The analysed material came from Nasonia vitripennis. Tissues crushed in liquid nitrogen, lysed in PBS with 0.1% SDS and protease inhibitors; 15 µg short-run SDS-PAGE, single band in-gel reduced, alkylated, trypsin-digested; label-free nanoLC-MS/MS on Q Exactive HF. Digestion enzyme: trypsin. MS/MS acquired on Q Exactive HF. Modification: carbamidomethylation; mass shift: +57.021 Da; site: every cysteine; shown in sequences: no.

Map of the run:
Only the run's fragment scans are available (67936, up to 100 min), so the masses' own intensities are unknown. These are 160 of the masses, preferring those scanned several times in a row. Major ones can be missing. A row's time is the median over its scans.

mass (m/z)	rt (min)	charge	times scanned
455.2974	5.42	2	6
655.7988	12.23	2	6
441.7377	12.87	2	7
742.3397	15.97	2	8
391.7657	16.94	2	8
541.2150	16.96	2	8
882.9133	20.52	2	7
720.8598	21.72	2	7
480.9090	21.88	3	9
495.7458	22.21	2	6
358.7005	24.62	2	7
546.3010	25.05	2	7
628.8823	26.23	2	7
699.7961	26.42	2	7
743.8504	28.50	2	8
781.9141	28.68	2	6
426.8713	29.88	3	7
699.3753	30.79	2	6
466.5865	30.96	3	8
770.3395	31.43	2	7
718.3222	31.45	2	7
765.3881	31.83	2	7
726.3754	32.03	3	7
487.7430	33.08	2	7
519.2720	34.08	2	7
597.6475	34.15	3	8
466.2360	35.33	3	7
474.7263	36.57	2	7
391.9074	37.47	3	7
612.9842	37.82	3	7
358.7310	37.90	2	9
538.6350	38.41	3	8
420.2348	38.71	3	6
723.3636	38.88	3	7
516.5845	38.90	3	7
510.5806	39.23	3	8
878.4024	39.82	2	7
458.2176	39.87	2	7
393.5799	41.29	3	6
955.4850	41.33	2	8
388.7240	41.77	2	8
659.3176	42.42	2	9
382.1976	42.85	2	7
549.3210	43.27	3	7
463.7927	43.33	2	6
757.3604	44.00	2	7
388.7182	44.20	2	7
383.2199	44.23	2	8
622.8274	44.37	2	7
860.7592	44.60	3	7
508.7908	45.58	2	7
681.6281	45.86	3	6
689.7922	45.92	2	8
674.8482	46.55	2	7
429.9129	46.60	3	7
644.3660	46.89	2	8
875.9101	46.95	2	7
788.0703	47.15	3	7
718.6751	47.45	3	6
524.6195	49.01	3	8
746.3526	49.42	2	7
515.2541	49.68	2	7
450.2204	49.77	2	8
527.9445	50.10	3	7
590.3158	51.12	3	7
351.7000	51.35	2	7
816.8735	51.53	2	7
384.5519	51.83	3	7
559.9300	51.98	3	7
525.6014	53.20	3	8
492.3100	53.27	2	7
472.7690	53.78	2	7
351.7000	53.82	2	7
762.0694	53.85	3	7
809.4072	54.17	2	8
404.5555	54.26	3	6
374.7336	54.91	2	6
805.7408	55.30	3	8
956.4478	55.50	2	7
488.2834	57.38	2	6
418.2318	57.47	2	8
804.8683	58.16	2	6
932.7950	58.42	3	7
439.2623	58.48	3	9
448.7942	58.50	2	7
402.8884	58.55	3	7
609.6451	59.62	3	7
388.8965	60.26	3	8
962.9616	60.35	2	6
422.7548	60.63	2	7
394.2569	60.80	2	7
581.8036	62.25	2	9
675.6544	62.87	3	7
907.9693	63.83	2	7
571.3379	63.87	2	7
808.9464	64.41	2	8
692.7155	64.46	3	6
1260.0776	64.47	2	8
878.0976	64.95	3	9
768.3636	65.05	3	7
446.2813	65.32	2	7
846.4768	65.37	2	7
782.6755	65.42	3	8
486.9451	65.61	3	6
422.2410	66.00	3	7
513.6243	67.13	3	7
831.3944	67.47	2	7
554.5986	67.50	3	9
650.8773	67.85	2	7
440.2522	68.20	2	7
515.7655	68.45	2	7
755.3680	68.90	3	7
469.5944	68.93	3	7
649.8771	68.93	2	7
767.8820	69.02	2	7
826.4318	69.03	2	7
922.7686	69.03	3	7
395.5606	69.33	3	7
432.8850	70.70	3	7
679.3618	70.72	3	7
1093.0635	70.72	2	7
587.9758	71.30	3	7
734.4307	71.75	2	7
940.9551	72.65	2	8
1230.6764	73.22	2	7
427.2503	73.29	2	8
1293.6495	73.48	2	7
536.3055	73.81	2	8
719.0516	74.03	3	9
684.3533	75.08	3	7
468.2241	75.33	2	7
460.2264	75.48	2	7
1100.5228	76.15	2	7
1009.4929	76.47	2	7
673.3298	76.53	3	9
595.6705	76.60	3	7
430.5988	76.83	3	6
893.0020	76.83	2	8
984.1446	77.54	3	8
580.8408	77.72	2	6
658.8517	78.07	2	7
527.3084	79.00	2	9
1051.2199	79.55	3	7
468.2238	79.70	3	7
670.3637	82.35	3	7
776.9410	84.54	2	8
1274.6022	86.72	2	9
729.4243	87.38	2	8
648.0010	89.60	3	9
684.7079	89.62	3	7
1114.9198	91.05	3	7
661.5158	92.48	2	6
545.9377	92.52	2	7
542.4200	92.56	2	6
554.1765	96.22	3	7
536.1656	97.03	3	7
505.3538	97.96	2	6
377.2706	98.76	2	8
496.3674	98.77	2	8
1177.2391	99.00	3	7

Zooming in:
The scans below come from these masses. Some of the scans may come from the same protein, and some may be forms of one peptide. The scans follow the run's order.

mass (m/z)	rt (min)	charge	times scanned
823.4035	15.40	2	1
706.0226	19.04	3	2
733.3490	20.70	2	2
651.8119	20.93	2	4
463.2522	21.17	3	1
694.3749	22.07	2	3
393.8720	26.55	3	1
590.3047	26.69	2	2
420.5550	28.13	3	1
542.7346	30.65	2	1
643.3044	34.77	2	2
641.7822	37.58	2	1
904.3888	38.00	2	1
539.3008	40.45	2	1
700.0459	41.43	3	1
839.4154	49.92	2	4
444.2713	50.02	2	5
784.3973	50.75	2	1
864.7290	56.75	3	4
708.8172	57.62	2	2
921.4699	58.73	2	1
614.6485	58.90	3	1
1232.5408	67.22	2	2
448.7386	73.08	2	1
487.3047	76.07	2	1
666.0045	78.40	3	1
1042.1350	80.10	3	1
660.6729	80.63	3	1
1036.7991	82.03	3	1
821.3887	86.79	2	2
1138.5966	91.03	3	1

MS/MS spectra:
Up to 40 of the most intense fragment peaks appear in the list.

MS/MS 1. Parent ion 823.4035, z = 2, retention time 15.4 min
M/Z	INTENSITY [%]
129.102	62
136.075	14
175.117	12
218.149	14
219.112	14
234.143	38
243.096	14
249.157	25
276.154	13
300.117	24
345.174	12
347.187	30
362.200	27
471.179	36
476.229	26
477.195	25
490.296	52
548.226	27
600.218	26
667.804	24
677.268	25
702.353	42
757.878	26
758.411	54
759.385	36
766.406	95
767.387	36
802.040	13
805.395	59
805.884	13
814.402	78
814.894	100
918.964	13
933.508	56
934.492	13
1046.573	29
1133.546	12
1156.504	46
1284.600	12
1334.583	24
Call: (+42.01)-AEGNGEIKAEDKQSK
Estimated confidence: 99%
Protein: RRM domain-containing protein (A0A7M7QTA2)
Fragment assignments:
  814.89 parent-NH3^2+
  814.40 parent-H2O^2+
  129.10 y1-H2O
  805.40 y7
  490.30 y4
  1156.50 b11
  702.35 y13^2+
  234.14 y2
  471.18 b5
  1046.57 y9
  362.20 y3
  757.88 y14-H2O^2+
  600.22 b6
  300.12 b3
  243.10 b2
  345.17 y3-NH3
  1284.60 b12

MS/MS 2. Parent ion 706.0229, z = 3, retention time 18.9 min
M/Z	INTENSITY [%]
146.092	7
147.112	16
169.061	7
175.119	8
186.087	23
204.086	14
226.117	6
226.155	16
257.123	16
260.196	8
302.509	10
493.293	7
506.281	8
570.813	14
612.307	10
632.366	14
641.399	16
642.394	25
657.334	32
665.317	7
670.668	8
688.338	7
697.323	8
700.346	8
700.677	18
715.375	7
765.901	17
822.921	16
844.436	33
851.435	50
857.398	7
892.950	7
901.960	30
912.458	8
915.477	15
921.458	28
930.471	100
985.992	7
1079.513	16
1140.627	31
Call: AGQGTGNTSTTPKAPDEDKIK
Estimated confidence: 99%
Protein: RRM domain-containing protein (A0A7M7QTA2)
Fragment assignments:
  930.47 y18^2+
  851.44 y16^2+
  844.44 y7
  1140.63 y10
  901.96 y17^2+
  921.46 y18-H2O^2+
  186.09 GQ internal
  700.68 parent-NH3^3+ isotope
  765.90 y14^2+
  226.16 PK internal
  147.11 y1
  257.12 b3
  822.92 y15^2+
  915.48 y8
  570.81 y10^2+
  632.37 y5
  260.20 y2
  700.35 parent-NH3^3+
  892.95 y17-H2O^2+
  985.99 y19-NH3^2+
  715.38 y13^2+

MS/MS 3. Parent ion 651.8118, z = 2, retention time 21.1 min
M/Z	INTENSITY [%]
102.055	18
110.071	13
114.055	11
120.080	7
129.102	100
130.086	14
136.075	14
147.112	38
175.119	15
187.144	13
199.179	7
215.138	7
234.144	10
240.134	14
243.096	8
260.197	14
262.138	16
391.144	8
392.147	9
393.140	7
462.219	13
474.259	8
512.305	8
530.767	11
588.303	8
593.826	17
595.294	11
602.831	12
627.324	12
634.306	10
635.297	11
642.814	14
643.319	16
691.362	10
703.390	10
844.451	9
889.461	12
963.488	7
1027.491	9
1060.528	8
Relative to scan 1, this peptide measures about 343.18 Da lighter. The peaks in common include that scan's b2. Moved by the same mass, divided by the ion's charge: scan 1's y4 to 147.11 (y1 here), y7 to 462.22 (y4 here), y9 to 703.39 (y6 here), y13^2+ to 530.77 (y10^2+ here).
Call: (+42.01)-AEGNGEIKAEDK
Estimated confidence: 99%
Protein: RRM domain-containing protein (A0A7M7QTA2)
Fragment assignments:
  129.10 y1-H2O
  147.11 y1
  102.06 immonium E
  262.14 y2
  643.32 parent-H2O^2+ isotope
  130.09 y1-NH3
  642.81 parent-H2O^2+
  462.22 y4
  889.46 y8
  530.77 y10^2+
  595.29 y11^2+
  114.06 b1
  703.39 y6
  243.10 b2
  1060.53 y10

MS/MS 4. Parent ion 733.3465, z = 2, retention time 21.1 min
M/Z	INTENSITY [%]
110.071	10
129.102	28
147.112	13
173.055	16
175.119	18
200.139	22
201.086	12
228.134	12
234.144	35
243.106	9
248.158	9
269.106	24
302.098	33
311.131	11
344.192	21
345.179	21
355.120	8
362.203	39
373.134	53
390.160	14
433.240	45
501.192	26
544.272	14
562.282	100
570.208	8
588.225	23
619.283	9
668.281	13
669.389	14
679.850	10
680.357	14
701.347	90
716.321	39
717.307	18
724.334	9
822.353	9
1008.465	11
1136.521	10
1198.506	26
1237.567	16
Call: NLTQDCSEEKLK via the M+1 peak
Estimated confidence: 30%
Not ruled out: N(+0.98)LTQDCSEEKLK, probability 10%
Protein: RRM domain-containing protein (A0A7M7QTA2), if the peptide is right
Fragment assignments, assuming the first:
  129.10 y1-H2O
  200.14 a2
  1237.57 y10
  147.11 y1
  228.13 b2
  1008.47 y8
  1136.52 y9
  619.28 y10^2+
  724.33 parent-NH3^2+

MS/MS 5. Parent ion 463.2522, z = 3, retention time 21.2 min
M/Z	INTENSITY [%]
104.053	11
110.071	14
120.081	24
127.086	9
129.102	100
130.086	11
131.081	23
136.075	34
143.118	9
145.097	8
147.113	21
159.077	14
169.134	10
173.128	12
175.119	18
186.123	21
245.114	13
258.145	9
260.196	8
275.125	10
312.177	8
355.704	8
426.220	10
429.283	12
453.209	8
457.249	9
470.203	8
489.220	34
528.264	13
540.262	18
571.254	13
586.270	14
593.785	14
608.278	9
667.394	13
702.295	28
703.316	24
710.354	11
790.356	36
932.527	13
Call: KIGVTVSYNNHR
Estimated confidence: 99%
Protein: RRM domain-containing protein (A0A7M7QTA2)
Fragment assignments:
  790.36 y6
  136.08 immonium Y
  175.12 y1
  540.26 y4
  110.07 immonium H
  426.22 y3
  457.25 parent-H2O^3+
  258.15 GVT internal
  312.18 y2
Likely also present: HHVDPVMTCYK (3+, m/z 462.88): y1 147.11, b2 275.13, y3 470.20, b4 489.22, y4 571.25, b5 586.27, y5 702.30

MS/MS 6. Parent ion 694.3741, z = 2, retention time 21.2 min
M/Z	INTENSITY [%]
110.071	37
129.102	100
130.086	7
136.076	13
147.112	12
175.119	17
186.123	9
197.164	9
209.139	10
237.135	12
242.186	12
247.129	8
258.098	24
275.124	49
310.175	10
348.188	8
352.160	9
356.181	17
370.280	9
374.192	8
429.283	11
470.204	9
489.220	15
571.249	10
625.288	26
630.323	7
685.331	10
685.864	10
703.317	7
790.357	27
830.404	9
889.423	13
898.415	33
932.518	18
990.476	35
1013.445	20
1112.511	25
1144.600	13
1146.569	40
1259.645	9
Call: KIGVTVSYNNHR
Estimated confidence: 99%
Protein: RRM domain-containing protein (A0A7M7QTA2)
Fragment assignments:
  1146.57 y10
  110.07 immonium H
  990.48 y8
  790.36 y6
  175.12 y1
  889.42 y7
  136.08 immonium Y
  242.19 b2
  685.86 parent-NH3^2+
  1259.65 y11
  703.32 y5
  630.32 y11^2+
Likely also present: HHVDPVMTCYK (2+, m/z 693.82): y1 147.11, b2 275.12, y2 310.18, b3 374.19, y3 470.20, b4 489.22, y4 571.25, y7 898.42, y8 1013.45, y9 1112.51

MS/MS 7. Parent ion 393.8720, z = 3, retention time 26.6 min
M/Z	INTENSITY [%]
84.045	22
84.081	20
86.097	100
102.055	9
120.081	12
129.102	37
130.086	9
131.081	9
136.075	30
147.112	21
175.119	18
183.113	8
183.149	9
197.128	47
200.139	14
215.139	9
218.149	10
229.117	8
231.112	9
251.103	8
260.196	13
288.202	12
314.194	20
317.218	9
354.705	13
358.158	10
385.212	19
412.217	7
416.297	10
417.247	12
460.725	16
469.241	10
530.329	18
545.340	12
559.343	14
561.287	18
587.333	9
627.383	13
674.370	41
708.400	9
Call: ELNDYEIRK
Estimated confidence: 98%
Protein: RRM domain-containing protein (A0A7M7QTA2)
Fragment assignments:
  86.10 immonium L/I
  129.10 y1-H2O
  136.08 immonium Y
  84.05 immonium E-H2O
  147.11 y1
  84.08 immonium K-NH3
  460.73 y7-NH3^2+
  200.14 y3-NH3^2+
  354.71 y5^2+
  545.34 y4
  416.30 y3
  469.24 y7^2+
  215.14 a2
  130.09 y1-NH3
  708.40 y5
  102.06 a1
  412.22 y6^2+

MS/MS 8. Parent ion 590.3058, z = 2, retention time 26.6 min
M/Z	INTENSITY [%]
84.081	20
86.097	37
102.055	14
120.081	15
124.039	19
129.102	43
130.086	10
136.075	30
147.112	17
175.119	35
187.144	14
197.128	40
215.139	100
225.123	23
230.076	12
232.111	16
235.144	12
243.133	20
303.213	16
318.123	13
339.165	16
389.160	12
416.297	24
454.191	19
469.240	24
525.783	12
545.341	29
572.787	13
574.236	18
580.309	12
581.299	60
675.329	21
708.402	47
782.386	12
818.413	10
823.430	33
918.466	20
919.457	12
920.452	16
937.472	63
Same neutral mass as scan 7, in a different charge state and at about the same time. The peaks in common include that scan's y1, y3, y4, y5 and y7^2+.
Call: ELNDYEIRK
Estimated confidence: 99%
Protein: RRM domain-containing protein (A0A7M7QTA2)
Fragment assignments:
  215.14 a2
  937.47 y7
  581.30 parent-H2O^2+
  708.40 y5
  129.10 y1-H2O
  86.10 immonium L/I
  823.43 y6
  136.08 immonium Y
  545.34 y4
  416.30 y3
  469.24 y7^2+
  225.12 b2-H2O
  243.13 b2
  84.08 immonium K-NH3
  454.19 b4-H2O
  147.11 y1
  339.17 b3-H2O
  303.21 y2
  920.45 y7-NH3
  102.06 a1
  919.46 y7-H2O
  525.78 y8^2+
  230.08 ND internal
  130.09 y1-NH3

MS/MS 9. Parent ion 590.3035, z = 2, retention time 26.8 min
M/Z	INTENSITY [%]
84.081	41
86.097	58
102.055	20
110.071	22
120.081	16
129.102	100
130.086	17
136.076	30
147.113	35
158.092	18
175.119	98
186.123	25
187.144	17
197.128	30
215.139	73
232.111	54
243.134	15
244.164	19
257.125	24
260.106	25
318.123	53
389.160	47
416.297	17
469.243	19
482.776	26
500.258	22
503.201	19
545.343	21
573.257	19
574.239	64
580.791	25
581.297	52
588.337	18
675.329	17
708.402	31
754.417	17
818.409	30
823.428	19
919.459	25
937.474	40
The same neutral mass as scan 7, at another charge and at about the same time. The peaks in common include scan 7's y1, y3, y4, y5 and y7^2+.
Call: ELNDYEIRK
Estimated confidence: 99%
Protein: RRM domain-containing protein (A0A7M7QTA2)
Fragment assignments:
  129.10 y1-H2O
  215.14 a2
  86.10 immonium L/I
  581.30 parent-H2O^2+
  84.08 immonium K-NH3
  937.47 y7
  147.11 y1
  708.40 y5
  136.08 immonium Y
  919.46 y7-H2O
  545.34 y4
  102.06 a1
  823.43 y6
  469.24 y7^2+
  130.09 y1-NH3
  416.30 y3
  243.13 b2

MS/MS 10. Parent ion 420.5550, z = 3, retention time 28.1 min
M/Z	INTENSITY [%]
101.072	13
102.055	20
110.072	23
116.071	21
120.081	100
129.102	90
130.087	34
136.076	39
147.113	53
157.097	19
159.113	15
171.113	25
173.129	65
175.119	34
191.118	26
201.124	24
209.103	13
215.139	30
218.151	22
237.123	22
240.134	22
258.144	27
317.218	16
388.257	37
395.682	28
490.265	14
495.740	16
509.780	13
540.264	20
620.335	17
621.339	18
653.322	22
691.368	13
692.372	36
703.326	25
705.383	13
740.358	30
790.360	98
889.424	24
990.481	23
Compared with scan 6, the neutral mass is about 128.09 Da lighter. The peaks in common include scan 6's y1, y5, y6, y7 and y8.
Call: IGVTVSYNNHR
Estimated confidence: 99%
Protein: RRM domain-containing protein (A0A7M7QTA2)
Fragment assignments:
  790.36 y6
  136.08 immonium Y
  175.12 y1
  395.68 y6^2+
  258.14 GVT internal
  171.11 b2
  703.33 y5
  889.42 y7
  990.48 y8
  110.07 immonium H
  240.13 GVT-H2O internal
  540.26 y4
  495.74 y8^2+

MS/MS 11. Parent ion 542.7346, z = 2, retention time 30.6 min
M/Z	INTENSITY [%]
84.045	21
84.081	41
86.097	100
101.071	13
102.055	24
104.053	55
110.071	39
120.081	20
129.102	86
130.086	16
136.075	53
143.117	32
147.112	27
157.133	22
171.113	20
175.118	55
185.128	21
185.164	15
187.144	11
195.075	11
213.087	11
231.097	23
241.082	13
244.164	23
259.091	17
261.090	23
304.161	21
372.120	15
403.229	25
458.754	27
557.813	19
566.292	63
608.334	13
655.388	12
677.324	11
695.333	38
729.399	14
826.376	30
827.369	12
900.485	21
Call: EEMEYVER
Estimated confidence: 99%
Protein: RRM domain-containing protein (A0A7M7QTA2)
Fragment assignments:
  566.29 y4
  104.05 immonium M
  175.12 y1
  136.08 immonium Y
  695.33 y5
  826.38 y6
  403.23 y3
  102.06 a1
  231.10 a2
  304.16 y2
  84.05 immonium E-H2O
  259.09 b2
  372.12 b3-H2O
  241.08 b2-H2O
  677.32 y5-H2O

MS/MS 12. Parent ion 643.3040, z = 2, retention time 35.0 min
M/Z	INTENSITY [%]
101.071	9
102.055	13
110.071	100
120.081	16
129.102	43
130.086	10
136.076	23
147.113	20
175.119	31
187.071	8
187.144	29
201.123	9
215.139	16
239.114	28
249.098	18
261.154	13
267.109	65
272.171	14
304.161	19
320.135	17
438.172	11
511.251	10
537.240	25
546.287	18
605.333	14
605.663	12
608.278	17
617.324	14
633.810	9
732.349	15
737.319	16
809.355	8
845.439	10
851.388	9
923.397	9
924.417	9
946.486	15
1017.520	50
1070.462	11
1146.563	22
Call: TLFNGCSTATGR via the M+1 peak
Estimated confidence: 85%
Protein: Mitochondrial dicarboxylate carrier (100121559, A0A7M7G6B2)
Fragment assignments:
  175.12 y1
  187.14 a2
  215.14 b2
  120.08 immonium F
  1070.46 y10
  923.40 y9
  809.36 y8

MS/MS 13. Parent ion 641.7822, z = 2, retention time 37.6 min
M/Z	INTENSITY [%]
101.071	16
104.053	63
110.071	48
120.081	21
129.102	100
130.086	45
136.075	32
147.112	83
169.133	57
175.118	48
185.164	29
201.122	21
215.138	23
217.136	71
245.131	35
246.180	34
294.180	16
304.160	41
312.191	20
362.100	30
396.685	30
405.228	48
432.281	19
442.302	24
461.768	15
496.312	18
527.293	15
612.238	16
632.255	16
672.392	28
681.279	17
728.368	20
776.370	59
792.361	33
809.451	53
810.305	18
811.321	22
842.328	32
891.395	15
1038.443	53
Call: LMM(+15.99)DPMTGTNR
Estimated confidence: 80%
Not ruled out: LMMDPM(+15.99)TGTNR, probability 10%
The peaks do not settle the modification site.
Protein: RRM domain-containing protein (A0A7M7QTA2)
Fragment assignments, assuming the first:
  217.14 a2
  104.05 immonium M
  776.37 y7
  175.12 y1
  245.13 b2
  891.40 y8
Likely also present: DDMIHETPVVK (2+, m/z 642.32): y1 147.11, y2 246.18, b3 362.10, y4 442.30, y6 672.39, y7 809.45, b7 842.33

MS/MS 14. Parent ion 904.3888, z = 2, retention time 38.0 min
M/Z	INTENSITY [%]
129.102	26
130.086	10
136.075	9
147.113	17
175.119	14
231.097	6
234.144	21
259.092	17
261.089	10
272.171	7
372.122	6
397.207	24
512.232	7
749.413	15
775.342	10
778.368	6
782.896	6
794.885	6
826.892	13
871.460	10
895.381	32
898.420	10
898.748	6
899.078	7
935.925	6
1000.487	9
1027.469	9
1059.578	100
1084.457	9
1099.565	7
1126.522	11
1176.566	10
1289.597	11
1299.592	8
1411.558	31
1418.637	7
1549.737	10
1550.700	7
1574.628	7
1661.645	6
Relative to scan 11, the neutral mass is about 723.31 Da heavier. The peaks in common include that scan's b2. Moved by the same mass: scan 11's y1 to 898.42 (y7 here), y2 to 1027.47 (y8 here), y3 to 1126.52 (y9 here), y4 to 1289.60 (y10 here), y5 to 1418.64 (y11 here).
Call: EEMEYVERTEDYSK
Estimated confidence: 99%
Protein: RRM domain-containing protein (A0A7M7QTA2)
Fragment assignments:
  895.38 parent-H2O^2+
  1411.56 b11
  129.10 y1-H2O
  397.21 y3
  234.14 y2
  147.11 y1
  259.09 b2
  1126.52 y9
  1289.60 y10
  775.34 y12^2+
  898.42 y7
  261.09 EM internal
  130.09 y1-NH3
  136.08 immonium Y
  1027.47 y8
  1418.64 y11
  1574.63 b12
  512.23 y4
  231.10 a2
  1661.65 b13
  372.12 b3-H2O

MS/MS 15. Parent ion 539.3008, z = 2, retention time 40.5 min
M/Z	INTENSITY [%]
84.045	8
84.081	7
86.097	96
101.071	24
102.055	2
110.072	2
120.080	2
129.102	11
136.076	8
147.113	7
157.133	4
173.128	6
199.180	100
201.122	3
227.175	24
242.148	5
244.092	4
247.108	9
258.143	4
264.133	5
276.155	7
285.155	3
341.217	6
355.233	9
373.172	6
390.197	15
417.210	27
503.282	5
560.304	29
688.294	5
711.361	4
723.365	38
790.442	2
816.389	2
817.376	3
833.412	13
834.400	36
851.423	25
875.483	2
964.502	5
Call: LIQYGLNEK
Estimated confidence: 99%
Protein: RRM domain-containing protein (A0A7M7QTA2)
Fragment assignments:
  199.18 a2
  86.10 immonium L/I
  723.37 y6
  834.40 y7-NH3
  560.30 y5
  417.21 y7-H2O^2+
  851.42 y7
  101.07 immonium Q
  227.18 b2
  390.20 y3
  833.41 y7-H2O
  129.10 y1-H2O
  355.23 b3
  84.05 immonium E-H2O
  136.08 immonium Y
  276.16 y2
  147.11 y1
  84.08 immonium K-NH3
  373.17 y3-NH3
  503.28 y4
  242.15 IQ internal
  964.50 y8
  244.09 NE internal
  258.14 y2-H2O
  285.16 GLN internal
  102.06 immonium E

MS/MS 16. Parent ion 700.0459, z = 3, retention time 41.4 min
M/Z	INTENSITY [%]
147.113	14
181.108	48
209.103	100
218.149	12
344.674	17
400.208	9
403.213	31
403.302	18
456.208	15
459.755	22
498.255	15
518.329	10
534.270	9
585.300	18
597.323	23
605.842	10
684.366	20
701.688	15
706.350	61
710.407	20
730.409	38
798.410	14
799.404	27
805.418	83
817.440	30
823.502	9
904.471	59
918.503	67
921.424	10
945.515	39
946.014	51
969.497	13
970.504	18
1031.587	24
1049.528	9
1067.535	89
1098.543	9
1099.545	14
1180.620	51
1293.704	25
Call: HAPGLTEVIIYSSPDDKKK
Estimated confidence: 99%
Protein: RRM domain-containing protein (A0A7M7QTA2)
Fragment assignments:
  209.10 b2
  1067.54 y9
  805.42 b8
  918.50 b9
  706.35 b7
  904.47 y8
  946.01 y17^2+ isotope
  1180.62 y10
  181.11 a2
  945.52 y17^2+
  730.41 y6
  403.21 b8^2+
  817.44 y7
  1293.70 y11
  1031.59 b10
  597.32 PGLTEV internal
  459.76 b9^2+
  403.30 y3
  344.67 b7-H2O^2+
  498.26 PGLTE internal
  456.21 PDDK internal
  147.11 y1
  518.33 y4
  534.27 y9^2+
  1049.53 y9-H2O
Likely also present: ERVEAVNQAEGIVHDTEAK (3+, m/z 699.02): y2 218.15, b5 585.30, b6 684.37, b7 798.41, y9 969.50, y10 1098.54

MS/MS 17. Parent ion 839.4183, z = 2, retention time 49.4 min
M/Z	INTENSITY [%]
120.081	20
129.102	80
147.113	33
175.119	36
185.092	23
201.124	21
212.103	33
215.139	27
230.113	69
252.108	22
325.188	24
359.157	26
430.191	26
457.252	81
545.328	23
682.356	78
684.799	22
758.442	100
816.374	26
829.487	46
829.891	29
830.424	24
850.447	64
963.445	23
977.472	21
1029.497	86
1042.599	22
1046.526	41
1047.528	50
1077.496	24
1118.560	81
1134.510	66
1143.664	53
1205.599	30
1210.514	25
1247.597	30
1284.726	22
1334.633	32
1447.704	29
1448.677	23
Call: QTIESPGNPAPFYQK via the M+1 peak
Estimated confidence: 99%
Protein: Mitochondrial dicarboxylate carrier (100121559, A0A7M7G6B2)
Fragment assignments:
  1118.56 y10
  129.10 y1-H2O
  682.36 y5
  230.11 b2
  850.45 y7
  212.10 b2-H2O
  147.11 y1
  1334.63 y12
  1205.60 y11
  325.19 b3-H2O
  977.47 b10-H2O
  120.08 immonium F

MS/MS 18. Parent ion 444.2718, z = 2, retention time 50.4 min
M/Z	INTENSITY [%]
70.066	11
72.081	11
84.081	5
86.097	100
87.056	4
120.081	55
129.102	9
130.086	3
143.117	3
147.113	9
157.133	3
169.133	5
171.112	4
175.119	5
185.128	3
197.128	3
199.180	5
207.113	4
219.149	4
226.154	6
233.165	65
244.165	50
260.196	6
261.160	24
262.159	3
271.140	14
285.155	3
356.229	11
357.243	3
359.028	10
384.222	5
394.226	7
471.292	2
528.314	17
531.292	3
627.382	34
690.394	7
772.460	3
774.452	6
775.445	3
Call: LFVGNIPK
Estimated confidence: 99%
Protein: RRM domain-containing protein (A0A7M7QTA2)
Fragment assignments:
  86.10 immonium L/I
  233.17 a2
  120.08 immonium F
  244.17 y2
  627.38 y6
  261.16 b2
  528.31 y5
  271.14 VGN internal
  72.08 immonium V
  70.07 immonium P
  129.10 y1-H2O
  147.11 y1
  226.15 y2-H2O
  774.45 y7
  84.08 immonium K-NH3
  384.22 VGNI internal
  87.06 immonium N
  130.09 y1-NH3
  531.29 b5
  285.16 GNI internal
  471.29 y4

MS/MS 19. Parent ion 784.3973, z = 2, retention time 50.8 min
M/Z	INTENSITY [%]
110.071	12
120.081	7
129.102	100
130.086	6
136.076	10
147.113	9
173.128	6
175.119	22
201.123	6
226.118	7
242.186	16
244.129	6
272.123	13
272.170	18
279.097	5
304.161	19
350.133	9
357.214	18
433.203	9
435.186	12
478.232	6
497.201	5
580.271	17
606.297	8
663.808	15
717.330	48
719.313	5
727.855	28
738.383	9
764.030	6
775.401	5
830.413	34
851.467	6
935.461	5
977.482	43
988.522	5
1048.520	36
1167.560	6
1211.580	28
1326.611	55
Call: IKDYAFIHFEER
Estimated confidence: 99%
Protein: RRM domain-containing protein (A0A7M7QTA2)
Fragment assignments:
  1326.61 y10
  717.33 y5
  977.48 y7
  1048.52 y8
  830.41 y6
  727.86 y11^2+
  1211.58 y9
  175.12 y1
  304.16 y2
  357.21 b3
  580.27 y4
  242.19 b2
  663.81 y10^2+
  110.07 immonium H
  136.08 immonium Y
  350.13 DYA internal
  433.20 y3
  738.38 b6
  606.30 y9^2+
  120.08 immonium F
  851.47 b7
  244.13 KD internal
  478.23 KDYA internal
  988.52 b8
  279.10 DY internal
  497.20 DYAF internal

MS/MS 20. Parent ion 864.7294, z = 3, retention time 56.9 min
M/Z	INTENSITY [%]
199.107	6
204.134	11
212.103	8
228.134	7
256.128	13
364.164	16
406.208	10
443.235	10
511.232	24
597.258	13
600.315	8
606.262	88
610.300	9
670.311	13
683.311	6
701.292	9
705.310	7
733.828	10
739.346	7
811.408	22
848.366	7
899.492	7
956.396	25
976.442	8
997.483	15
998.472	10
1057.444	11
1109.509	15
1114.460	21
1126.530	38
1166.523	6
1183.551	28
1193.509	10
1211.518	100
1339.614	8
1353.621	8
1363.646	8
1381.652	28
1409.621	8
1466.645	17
Call: KYGGPPPNWEGPTPGTGCEVFCGK
Estimated confidence: 99%
Protein: RRM domain-containing protein (A0A7M7QTA2)
Fragment assignments:
  1211.52 y11
  606.26 y11^2+
  1126.53 b10
  1381.65 b13
  1183.55 b11
  956.40 y8
  511.23 y4
  811.41 b8
  1114.46 y10
  1466.65 y14
  364.16 y3
  1109.51 b10-NH3
  997.48 b9
  597.26 y11-H2O^2+
  256.13 GPT internal
  1057.44 y9
  204.13 y2
  406.21 b4
  1193.51 y11-H2O
  733.83 y14^2+
  610.30 y5
  1409.62 y13
  1363.65 b13-H2O
  212.10 PN internal
  600.32 b6
  705.31 y13^2+
  739.35 y6
  1166.52 b11-NH3
  199.11 PT internal

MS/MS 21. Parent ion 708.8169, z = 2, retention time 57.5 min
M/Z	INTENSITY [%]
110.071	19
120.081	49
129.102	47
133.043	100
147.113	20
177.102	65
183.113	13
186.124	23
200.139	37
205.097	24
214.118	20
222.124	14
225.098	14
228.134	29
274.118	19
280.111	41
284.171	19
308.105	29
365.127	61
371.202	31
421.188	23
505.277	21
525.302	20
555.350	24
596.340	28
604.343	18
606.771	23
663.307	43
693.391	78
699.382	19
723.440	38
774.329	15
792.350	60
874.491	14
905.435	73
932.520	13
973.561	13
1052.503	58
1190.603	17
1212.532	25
Call: GFCFLEYESHK
Estimated confidence: 99%
Protein: RRM domain-containing protein (A0A7M7QTA2)
Fragment assignments:
  133.04 immonium C(cam)
  905.44 y7
  177.10 a2
  365.13 b3
  792.35 y6
  1052.50 y8
  120.08 immonium F
  129.10 y1-H2O
  663.31 y5
  280.11 FC-CO internal
  371.20 y3
  308.11 FC internal
  1212.53 y9
  205.10 b2
  421.19 CFL internal
  606.77 y9^2+
  147.11 y1
  110.07 immonium H
  284.17 y2
  225.10 SH internal
Likely also present: VVKDLPAPPPVNVA (2+, m/z 708.42): b5 555.35, y6 596.34, y7 693.39, b7 723.44

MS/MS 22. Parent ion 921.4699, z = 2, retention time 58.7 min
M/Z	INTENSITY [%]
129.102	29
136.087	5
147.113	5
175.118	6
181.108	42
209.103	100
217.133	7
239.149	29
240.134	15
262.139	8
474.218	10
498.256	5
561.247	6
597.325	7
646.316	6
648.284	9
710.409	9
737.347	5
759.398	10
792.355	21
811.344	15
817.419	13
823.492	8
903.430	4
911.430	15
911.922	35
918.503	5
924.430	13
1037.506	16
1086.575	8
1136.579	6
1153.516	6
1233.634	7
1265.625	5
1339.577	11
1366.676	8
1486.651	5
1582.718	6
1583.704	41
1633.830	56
Compared with scan 16, this peptide measures about 256.19 Da lighter. Shared peaks include that scan's b2, b9 and y1. Shifted by that mass: scan 16's y4 to 262.14 (y2 here), y6 to 474.22 (y4 here), y7 to 561.25 (y5 here), y8 to 648.28 (y6 here), y9 to 811.34 (y7 here).
Call: HAPGLTEVIIYSSPDDK
Estimated confidence: 99%
Protein: RRM domain-containing protein (A0A7M7QTA2)
Fragment assignments:
  209.10 b2
  1633.83 y15
  181.11 a2
  129.10 y1-H2O
  1037.51 y9
  811.34 y7
  924.43 y8
  817.42 y15^2+
  474.22 y4
  648.28 y6
  1366.68 y12
  262.14 y2
  597.33 PGLTEV internal
  561.25 y5
  1136.58 y10
  147.11 y1
  1265.63 y11
  498.26 PGLTE internal
  918.50 b9

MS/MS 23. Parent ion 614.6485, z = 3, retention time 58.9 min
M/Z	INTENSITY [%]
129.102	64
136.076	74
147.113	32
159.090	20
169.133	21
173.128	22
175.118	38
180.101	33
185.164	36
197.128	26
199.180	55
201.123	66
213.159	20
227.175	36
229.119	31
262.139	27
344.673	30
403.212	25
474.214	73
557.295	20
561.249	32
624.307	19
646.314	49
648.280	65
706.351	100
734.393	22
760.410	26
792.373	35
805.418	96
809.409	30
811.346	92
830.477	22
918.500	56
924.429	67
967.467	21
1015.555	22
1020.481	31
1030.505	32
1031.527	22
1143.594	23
Same neutral mass as scan 22, in a different charge state and at about the same time. Shared peaks include scan 22's b9, y1, y2, y4, y5, y6, y7 and y8.
Call: HAPGLTEVIIYSSPDDK
Estimated confidence: 99%
Protein: RRM domain-containing protein (A0A7M7QTA2)
Fragment assignments:
  706.35 b7
  805.42 b8
  811.35 y7
  136.08 immonium Y
  474.21 y4
  924.43 y8
  201.12 EV-CO internal
  648.28 y6
  129.10 y1-H2O
  918.50 b9
  199.18 II-CO internal
  227.18 II internal
  185.16 VI-CO internal
  561.25 y5
  147.11 y1
  229.12 EV internal
  1020.48 y9-NH3
  344.67 b7-H2O^2+
  262.14 y2
  403.21 b8^2+
  213.16 VI internal
  624.31 y11-H2O^2+

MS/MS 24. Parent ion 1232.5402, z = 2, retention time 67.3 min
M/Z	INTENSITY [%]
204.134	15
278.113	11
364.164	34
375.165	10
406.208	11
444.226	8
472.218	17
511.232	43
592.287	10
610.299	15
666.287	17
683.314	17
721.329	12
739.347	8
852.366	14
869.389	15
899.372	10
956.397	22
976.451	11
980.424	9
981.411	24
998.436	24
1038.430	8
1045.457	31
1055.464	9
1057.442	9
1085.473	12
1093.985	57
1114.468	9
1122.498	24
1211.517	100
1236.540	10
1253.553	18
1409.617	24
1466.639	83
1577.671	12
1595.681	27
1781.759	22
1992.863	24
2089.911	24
Against scan 20, this peptide measures about 128.10 Da lighter. The peaks in common include scan 20's y5, y6, y8, y9, y10, y11, y13 and y14. Shifted by that mass: scan 20's b4 to 278.11 (b3 here), b6 to 472.22 (b5 here), b8 to 683.31 (b7 here), b9 to 869.39 (b8 here), b10 to 998.44 (b9 here).
Call: YGGPPPNWEGPTPGTGCEVFCGK
Estimated confidence: 98%
Protein: RRM domain-containing protein (A0A7M7QTA2)
Fragment assignments:
  1211.52 y11
  1466.64 y14
  1093.99 y20^2+
  511.23 y4
  364.16 y3
  1045.46 y19^2+
  1595.68 y15
  1409.62 y13
  2089.91 y19
  981.41 b9-NH3
  1992.86 y18
  998.44 b9
  1122.50 y21^2+
  956.40 y8
  1781.76 y16
  1253.55 b12
  666.29 b7-NH3
  683.31 b7
  472.22 b5
  204.13 y2
  610.30 y5
  869.39 b8
  852.37 b8-NH3
  1085.47 y20-NH3^2+
  721.33 y6-H2O
  1577.67 y15-H2O
  406.21 PPPN internal
  278.11 b3
  899.37 y7
  375.17 b4
  1236.54 b12-NH3
  592.29 PPPNW internal
  1057.44 y9
  1114.47 y10
  1055.46 b10
  980.42 b9-H2O
  1038.43 b10-NH3
  739.35 y6
  444.23 a5

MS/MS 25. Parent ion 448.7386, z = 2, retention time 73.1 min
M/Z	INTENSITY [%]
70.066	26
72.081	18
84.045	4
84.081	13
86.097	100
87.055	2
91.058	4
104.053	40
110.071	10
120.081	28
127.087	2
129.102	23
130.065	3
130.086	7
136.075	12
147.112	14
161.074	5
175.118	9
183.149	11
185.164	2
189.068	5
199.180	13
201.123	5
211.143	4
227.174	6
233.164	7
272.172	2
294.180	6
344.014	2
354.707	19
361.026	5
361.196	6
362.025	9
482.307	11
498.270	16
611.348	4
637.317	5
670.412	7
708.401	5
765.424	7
Call: MGPLGFFK
Estimated confidence: 99%
Protein: Mitochondrial dicarboxylate carrier (100121559, A0A7M7G6B2)
Fragment assignments:
  86.10 immonium L/I
  104.05 immonium M
  120.08 immonium F
  70.07 immonium P
  129.10 y1-H2O
  354.71 y6^2+
  498.27 y4
  147.11 y1
  84.08 immonium K-NH3
  183.15 PL-CO internal
  765.42 y7
  130.09 y1-NH3
  294.18 y2
  189.07 b2
  161.07 a2
  708.40 y6
  611.35 y5
  211.14 PL internal

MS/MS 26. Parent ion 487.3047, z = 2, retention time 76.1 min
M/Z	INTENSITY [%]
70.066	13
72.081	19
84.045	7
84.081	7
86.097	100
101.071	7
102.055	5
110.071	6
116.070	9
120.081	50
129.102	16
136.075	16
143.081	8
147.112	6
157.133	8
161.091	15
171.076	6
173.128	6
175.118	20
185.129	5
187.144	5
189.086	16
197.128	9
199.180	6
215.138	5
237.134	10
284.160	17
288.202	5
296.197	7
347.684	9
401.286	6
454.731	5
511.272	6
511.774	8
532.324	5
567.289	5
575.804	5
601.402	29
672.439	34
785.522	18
Call: STLASLLLR
Estimated confidence: 99%
Protein: ATP-binding cassette sub-family B member 10, mitochondrial (A0A7M7G621)
Fragment assignments:
  86.10 immonium L/I
  672.44 y6
  601.40 y5
  175.12 y1
  785.52 y7
  284.16 b3-H2O
  189.09 b2
  161.09 a2
  197.13 TL-H2O internal
  157.13 LA-CO internal
  401.29 y3
  171.08 b2-H2O
  288.20 y2
  185.13 LA internal
  215.14 TL internal
  187.14 TL-CO internal

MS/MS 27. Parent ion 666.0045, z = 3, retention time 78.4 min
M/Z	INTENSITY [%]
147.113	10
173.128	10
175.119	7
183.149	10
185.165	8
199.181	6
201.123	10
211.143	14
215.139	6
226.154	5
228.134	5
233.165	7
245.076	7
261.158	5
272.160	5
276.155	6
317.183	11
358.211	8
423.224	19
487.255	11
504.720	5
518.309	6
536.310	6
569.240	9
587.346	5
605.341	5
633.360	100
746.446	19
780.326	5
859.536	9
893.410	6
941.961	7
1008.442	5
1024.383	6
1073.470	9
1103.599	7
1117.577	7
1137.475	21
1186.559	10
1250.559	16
Call: IPKDM(+15.99)YEDELIPLFEK
Estimated confidence: 99%
Protein: RRM domain-containing protein (A0A7M7QTA2)
Fragment assignments:
  633.36 y5
  1137.48 b9
  423.22 y3
  746.45 y6
  1250.56 b10
  211.14 b2
  487.26 PLFE internal
  317.18 y5^2+
  147.11 y1
  1186.56 b10-CH4SO
  183.15 a2
  859.54 y7
  569.24 b9^2+
  358.21 PLF internal
  245.08 ED internal
  233.17 LF-CO internal
  941.96 y15^2+
  1103.60 y9
  893.41 b7
  536.31 y4
  276.16 y2
  226.15 PK internal
  1008.44 b8
  780.33 PKDM(+15.99)YE internal
  261.16 LF internal
  504.72 b8^2+

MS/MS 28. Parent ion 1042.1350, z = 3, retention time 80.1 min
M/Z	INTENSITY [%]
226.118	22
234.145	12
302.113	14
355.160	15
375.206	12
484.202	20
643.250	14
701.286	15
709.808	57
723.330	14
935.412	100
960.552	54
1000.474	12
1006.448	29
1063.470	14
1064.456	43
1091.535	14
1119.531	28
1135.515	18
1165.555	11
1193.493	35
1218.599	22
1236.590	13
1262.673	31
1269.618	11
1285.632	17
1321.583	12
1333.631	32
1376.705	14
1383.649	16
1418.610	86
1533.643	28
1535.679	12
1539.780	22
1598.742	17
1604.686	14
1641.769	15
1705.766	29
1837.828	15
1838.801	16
Call: M(+15.99)KVWGCDIIVDWADPQEEPDEQTMSK via the M+1 peak
Estimated confidence: 98%
Protein: RRM domain-containing protein (A0A7M7QTA2)
Fragment assignments:
  935.41 y8
  1418.61 y12
  709.81 y12^2+
  1064.46 y9
  1193.49 y10
  1333.63 b11
  1006.45 b8
  1705.77 b14
  1119.53 b9
  1533.64 y13
  226.12 PQ internal
  1218.60 b10
  484.20 PQEE internal
  355.16 PQE internal
  1641.77 b14-CH4SO
  1091.54 a9
  302.11 DW internal
  723.33 y6
  1604.69 y14
  375.21 b3
  234.15 y2

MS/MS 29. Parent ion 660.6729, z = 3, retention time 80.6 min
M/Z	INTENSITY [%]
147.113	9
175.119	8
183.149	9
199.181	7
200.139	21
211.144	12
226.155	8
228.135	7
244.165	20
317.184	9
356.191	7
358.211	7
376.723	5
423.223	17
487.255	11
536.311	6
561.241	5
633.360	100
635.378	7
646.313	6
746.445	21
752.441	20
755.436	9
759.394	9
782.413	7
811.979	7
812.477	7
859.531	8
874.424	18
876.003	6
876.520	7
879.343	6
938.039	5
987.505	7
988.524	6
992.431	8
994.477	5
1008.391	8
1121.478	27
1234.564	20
Relative to scan 27, the neutral mass is about 15.99 Da lighter. Recurring here: scan 27's b2, y1, y3, y4, y5, y5^2+, y6 and y7. Moved by the same mass, divided by the ion's charge: that scan's b8 to 992.43, b9 to 1121.48, b9^2+ to 561.24, b10 to 1234.56.
Call: IPKDMYEDELIPLFEK
Estimated confidence: 99%
Protein: RRM domain-containing protein (A0A7M7QTA2)
Fragment assignments:
  633.36 y5
  1121.48 b9
  746.45 y6
  1234.56 b10
  423.22 y3
  211.14 b2
  487.26 PLFE internal
  147.11 y1
  317.18 y5^2+
  183.15 a2
  859.53 y7
  992.43 b8
  226.16 PK internal
  358.21 PLF internal
  536.31 y4
  561.24 b9^2+

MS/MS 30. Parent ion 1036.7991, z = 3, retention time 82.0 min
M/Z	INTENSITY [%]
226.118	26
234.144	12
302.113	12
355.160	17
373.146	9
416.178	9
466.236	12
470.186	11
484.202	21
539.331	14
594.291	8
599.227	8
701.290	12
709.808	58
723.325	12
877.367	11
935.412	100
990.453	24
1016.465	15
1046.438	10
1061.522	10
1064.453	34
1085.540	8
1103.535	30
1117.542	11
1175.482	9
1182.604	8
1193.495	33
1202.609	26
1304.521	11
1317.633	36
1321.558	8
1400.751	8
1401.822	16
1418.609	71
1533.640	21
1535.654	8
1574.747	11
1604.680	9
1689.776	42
Call: MKVWGCDIIVDWADPQEEPDEQTMSK via the M+1 peak
Estimated confidence: 99%
Protein: RRM domain-containing protein (A0A7M7QTA2)
Fragment assignments:
  935.41 y8
  1418.61 y12
  709.81 y12^2+
  1689.78 b14
  1317.63 b11
  1064.45 y9
  1193.50 y10
  1103.54 b9
  226.12 PQ internal
  1202.61 b10
  990.45 b8
  1533.64 y13
  484.20 PQEE internal
  355.16 PQE internal
  701.29 y12-NH3^2+
  466.24 y4
  234.14 y2
  302.11 DW internal
  470.19 DPQE internal
  1574.75 b13
  877.37 b7
  1304.52 y11-NH3
  1046.44 y9-H2O
  1175.48 y10-H2O
  1604.68 y14
  594.29 y5
  1321.56 y11

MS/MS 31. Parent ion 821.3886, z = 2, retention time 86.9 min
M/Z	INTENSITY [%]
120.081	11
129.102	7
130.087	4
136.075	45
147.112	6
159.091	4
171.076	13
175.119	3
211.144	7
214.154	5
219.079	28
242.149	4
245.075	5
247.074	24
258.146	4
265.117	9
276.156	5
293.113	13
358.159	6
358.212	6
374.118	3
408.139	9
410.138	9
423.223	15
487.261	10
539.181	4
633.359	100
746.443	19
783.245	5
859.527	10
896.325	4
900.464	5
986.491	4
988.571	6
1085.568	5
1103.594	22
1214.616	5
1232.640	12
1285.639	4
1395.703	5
Compared with scan 29, the neutral mass is about 338.23 Da lighter. The peaks in common include scan 29's y1, y3, y5, y6 and y7. Shifted by that mass: that scan's b9 to 783.25 (b6 here), b10 to 896.33 (b7 here).
Call: DMYEDELIPLFEK
Estimated confidence: 99%
Protein: RRM domain-containing protein (A0A7M7QTA2)
Fragment assignments:
  633.36 y5
  136.08 immonium Y
  219.08 a2
  247.07 b2
  1103.59 y9
  746.44 y6
  423.22 y3
  293.11 YE internal
  1232.64 y10
  120.08 immonium F
  859.53 y7
  265.12 YE-CO internal
  408.14 YED internal
  410.14 b3
  211.14 IP internal
  129.10 y1-H2O
  988.57 y8
  147.11 y1
  358.21 PLF internal
  358.16 DEL internal
  783.25 b6
  1395.70 y11
  276.16 y2
  245.08 ED internal
  258.15 y2-H2O
  539.18 b4
  130.09 y1-NH3
  896.33 b7
  374.12 EDE internal

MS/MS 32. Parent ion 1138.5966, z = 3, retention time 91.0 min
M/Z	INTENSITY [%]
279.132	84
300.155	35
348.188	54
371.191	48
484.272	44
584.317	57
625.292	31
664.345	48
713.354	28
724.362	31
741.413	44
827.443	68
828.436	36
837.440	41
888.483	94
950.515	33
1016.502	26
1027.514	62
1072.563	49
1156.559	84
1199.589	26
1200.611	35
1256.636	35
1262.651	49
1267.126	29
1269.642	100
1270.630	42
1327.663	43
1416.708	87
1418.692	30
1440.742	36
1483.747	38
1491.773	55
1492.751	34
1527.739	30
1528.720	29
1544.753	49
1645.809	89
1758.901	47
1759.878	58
Call: ALDALKEFPVDGALNVLTQFLESNLEHVSNK via the M+2 peak
Estimated confidence: 98%
Protein: RRM domain-containing protein (A0A7M7QTA2)
Fragment assignments:
  1269.64 y11
  888.48 b8
  1645.81 y14
  1416.71 y12
  1156.56 y10
  827.44 b16^2+
  1027.51 y9
  584.32 y5
  348.19 y3
  1262.65 y23^2+
  1544.75 y13
  664.35 b13^2+
  371.19 b4
  1758.90 y15
  484.27 b5
  741.41 b7
  1256.64 b12
  300.16 b3
  1527.74 y13-NH3
  713.35 y6

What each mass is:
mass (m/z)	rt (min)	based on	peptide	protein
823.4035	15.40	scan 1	(+42.01)-AEGNGEIKAEDKQSK	RRM domain-containing protein (A0A7M7QTA2)
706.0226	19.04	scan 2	AGQGTGNTSTTPKAPDEDKIK	RRM domain-containing protein (A0A7M7QTA2)
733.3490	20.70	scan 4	NLTQDCSEEKLK via the M+1 peak (only a guess)	RRM domain-containing protein (A0A7M7QTA2), if the peptide is right
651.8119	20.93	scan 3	(+42.01)-AEGNGEIKAEDK	RRM domain-containing protein (A0A7M7QTA2)
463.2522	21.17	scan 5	KIGVTVSYNNHR	RRM domain-containing protein (A0A7M7QTA2)
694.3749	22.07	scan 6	KIGVTVSYNNHR	RRM domain-containing protein (A0A7M7QTA2)
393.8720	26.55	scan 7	ELNDYEIRK	RRM domain-containing protein (A0A7M7QTA2)
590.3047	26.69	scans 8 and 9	ELNDYEIRK	RRM domain-containing protein (A0A7M7QTA2)
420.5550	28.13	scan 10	IGVTVSYNNHR	RRM domain-containing protein (A0A7M7QTA2)
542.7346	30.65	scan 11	EEMEYVER	RRM domain-containing protein (A0A7M7QTA2)
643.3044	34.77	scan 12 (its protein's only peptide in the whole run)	TLFNGCSTATGR via the M+1 peak	Mitochondrial dicarboxylate carrier (A0A7M7G6B2) (rests on one peptide)
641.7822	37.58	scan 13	LMM(+15.99)DPMTGTNR (site uncertain)	RRM domain-containing protein (A0A7M7QTA2)
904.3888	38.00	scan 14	EEMEYVERTEDYSK	RRM domain-containing protein (A0A7M7QTA2)
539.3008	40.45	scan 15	LIQYGLNEK	RRM domain-containing protein (A0A7M7QTA2)
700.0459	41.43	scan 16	HAPGLTEVIIYSSPDDKKK	RRM domain-containing protein (A0A7M7QTA2)
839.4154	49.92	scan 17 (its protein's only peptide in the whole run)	QTIESPGNPAPFYQK via the M+1 peak	Mitochondrial dicarboxylate carrier (A0A7M7G6B2) (rests on one peptide)
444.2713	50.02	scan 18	LFVGNIPK	RRM domain-containing protein (A0A7M7QTA2)
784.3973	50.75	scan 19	IKDYAFIHFEER	RRM domain-containing protein (A0A7M7QTA2)
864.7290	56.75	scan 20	KYGGPPPNWEGPTPGTGCEVFCGK	RRM domain-containing protein (A0A7M7QTA2)
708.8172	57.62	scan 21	GFCFLEYESHK	RRM domain-containing protein (A0A7M7QTA2)
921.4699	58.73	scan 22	HAPGLTEVIIYSSPDDK	RRM domain-containing protein (A0A7M7QTA2)
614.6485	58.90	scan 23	HAPGLTEVIIYSSPDDK	RRM domain-containing protein (A0A7M7QTA2)
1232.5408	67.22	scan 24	YGGPPPNWEGPTPGTGCEVFCGK	RRM domain-containing protein (A0A7M7QTA2)
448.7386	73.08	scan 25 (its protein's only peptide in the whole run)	MGPLGFFK	Mitochondrial dicarboxylate carrier (A0A7M7G6B2) (rests on one peptide)
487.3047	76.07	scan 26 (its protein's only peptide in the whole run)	STLASLLLR	ATP-binding cassette sub-family B member 10, mitochondrial (A0A7M7G621) (rests on one peptide)
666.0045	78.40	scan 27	IPKDM(+15.99)YEDELIPLFEK	RRM domain-containing protein (A0A7M7QTA2)
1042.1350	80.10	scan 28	M(+15.99)KVWGCDIIVDWADPQEEPDEQTMSK via the M+1 peak	RRM domain-containing protein (A0A7M7QTA2)
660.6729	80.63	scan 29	IPKDMYEDELIPLFEK	RRM domain-containing protein (A0A7M7QTA2)
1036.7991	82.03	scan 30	MKVWGCDIIVDWADPQEEPDEQTMSK via the M+1 peak	RRM domain-containing protein (A0A7M7QTA2)
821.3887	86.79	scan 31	DMYEDELIPLFEK	RRM domain-containing protein (A0A7M7QTA2)
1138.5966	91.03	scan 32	ALDALKEFPVDGALNVLTQFLESNLEHVSNK via the M+2 peak	RRM domain-containing protein (A0A7M7QTA2)

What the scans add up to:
- Scans 1, 2, 3, 5, 6, 7, 8, 9, 10, 11, 13, 14, 15, 16, 18, 19, 20, 21, 22, 23, 24, 27, 28, 29, 30, 31 and 32: 21 peptides of RRM domain-containing protein (A0A7M7QTA2). These scans cover residues 76-113, 136-166, 183-203, 221-260, 269-279, 298-306, 309-328, 342-360, 363-373, 387-412 and 446-457 of its 652 residues. Scan 4 may belong here too.
- Scans 12, 17 and 25: 3 peptides of Mitochondrial dicarboxylate carrier (100121559, A0A7M7G6B2). These scans cover residues 90-104, 161-172 and 250-257 of its 294 residues.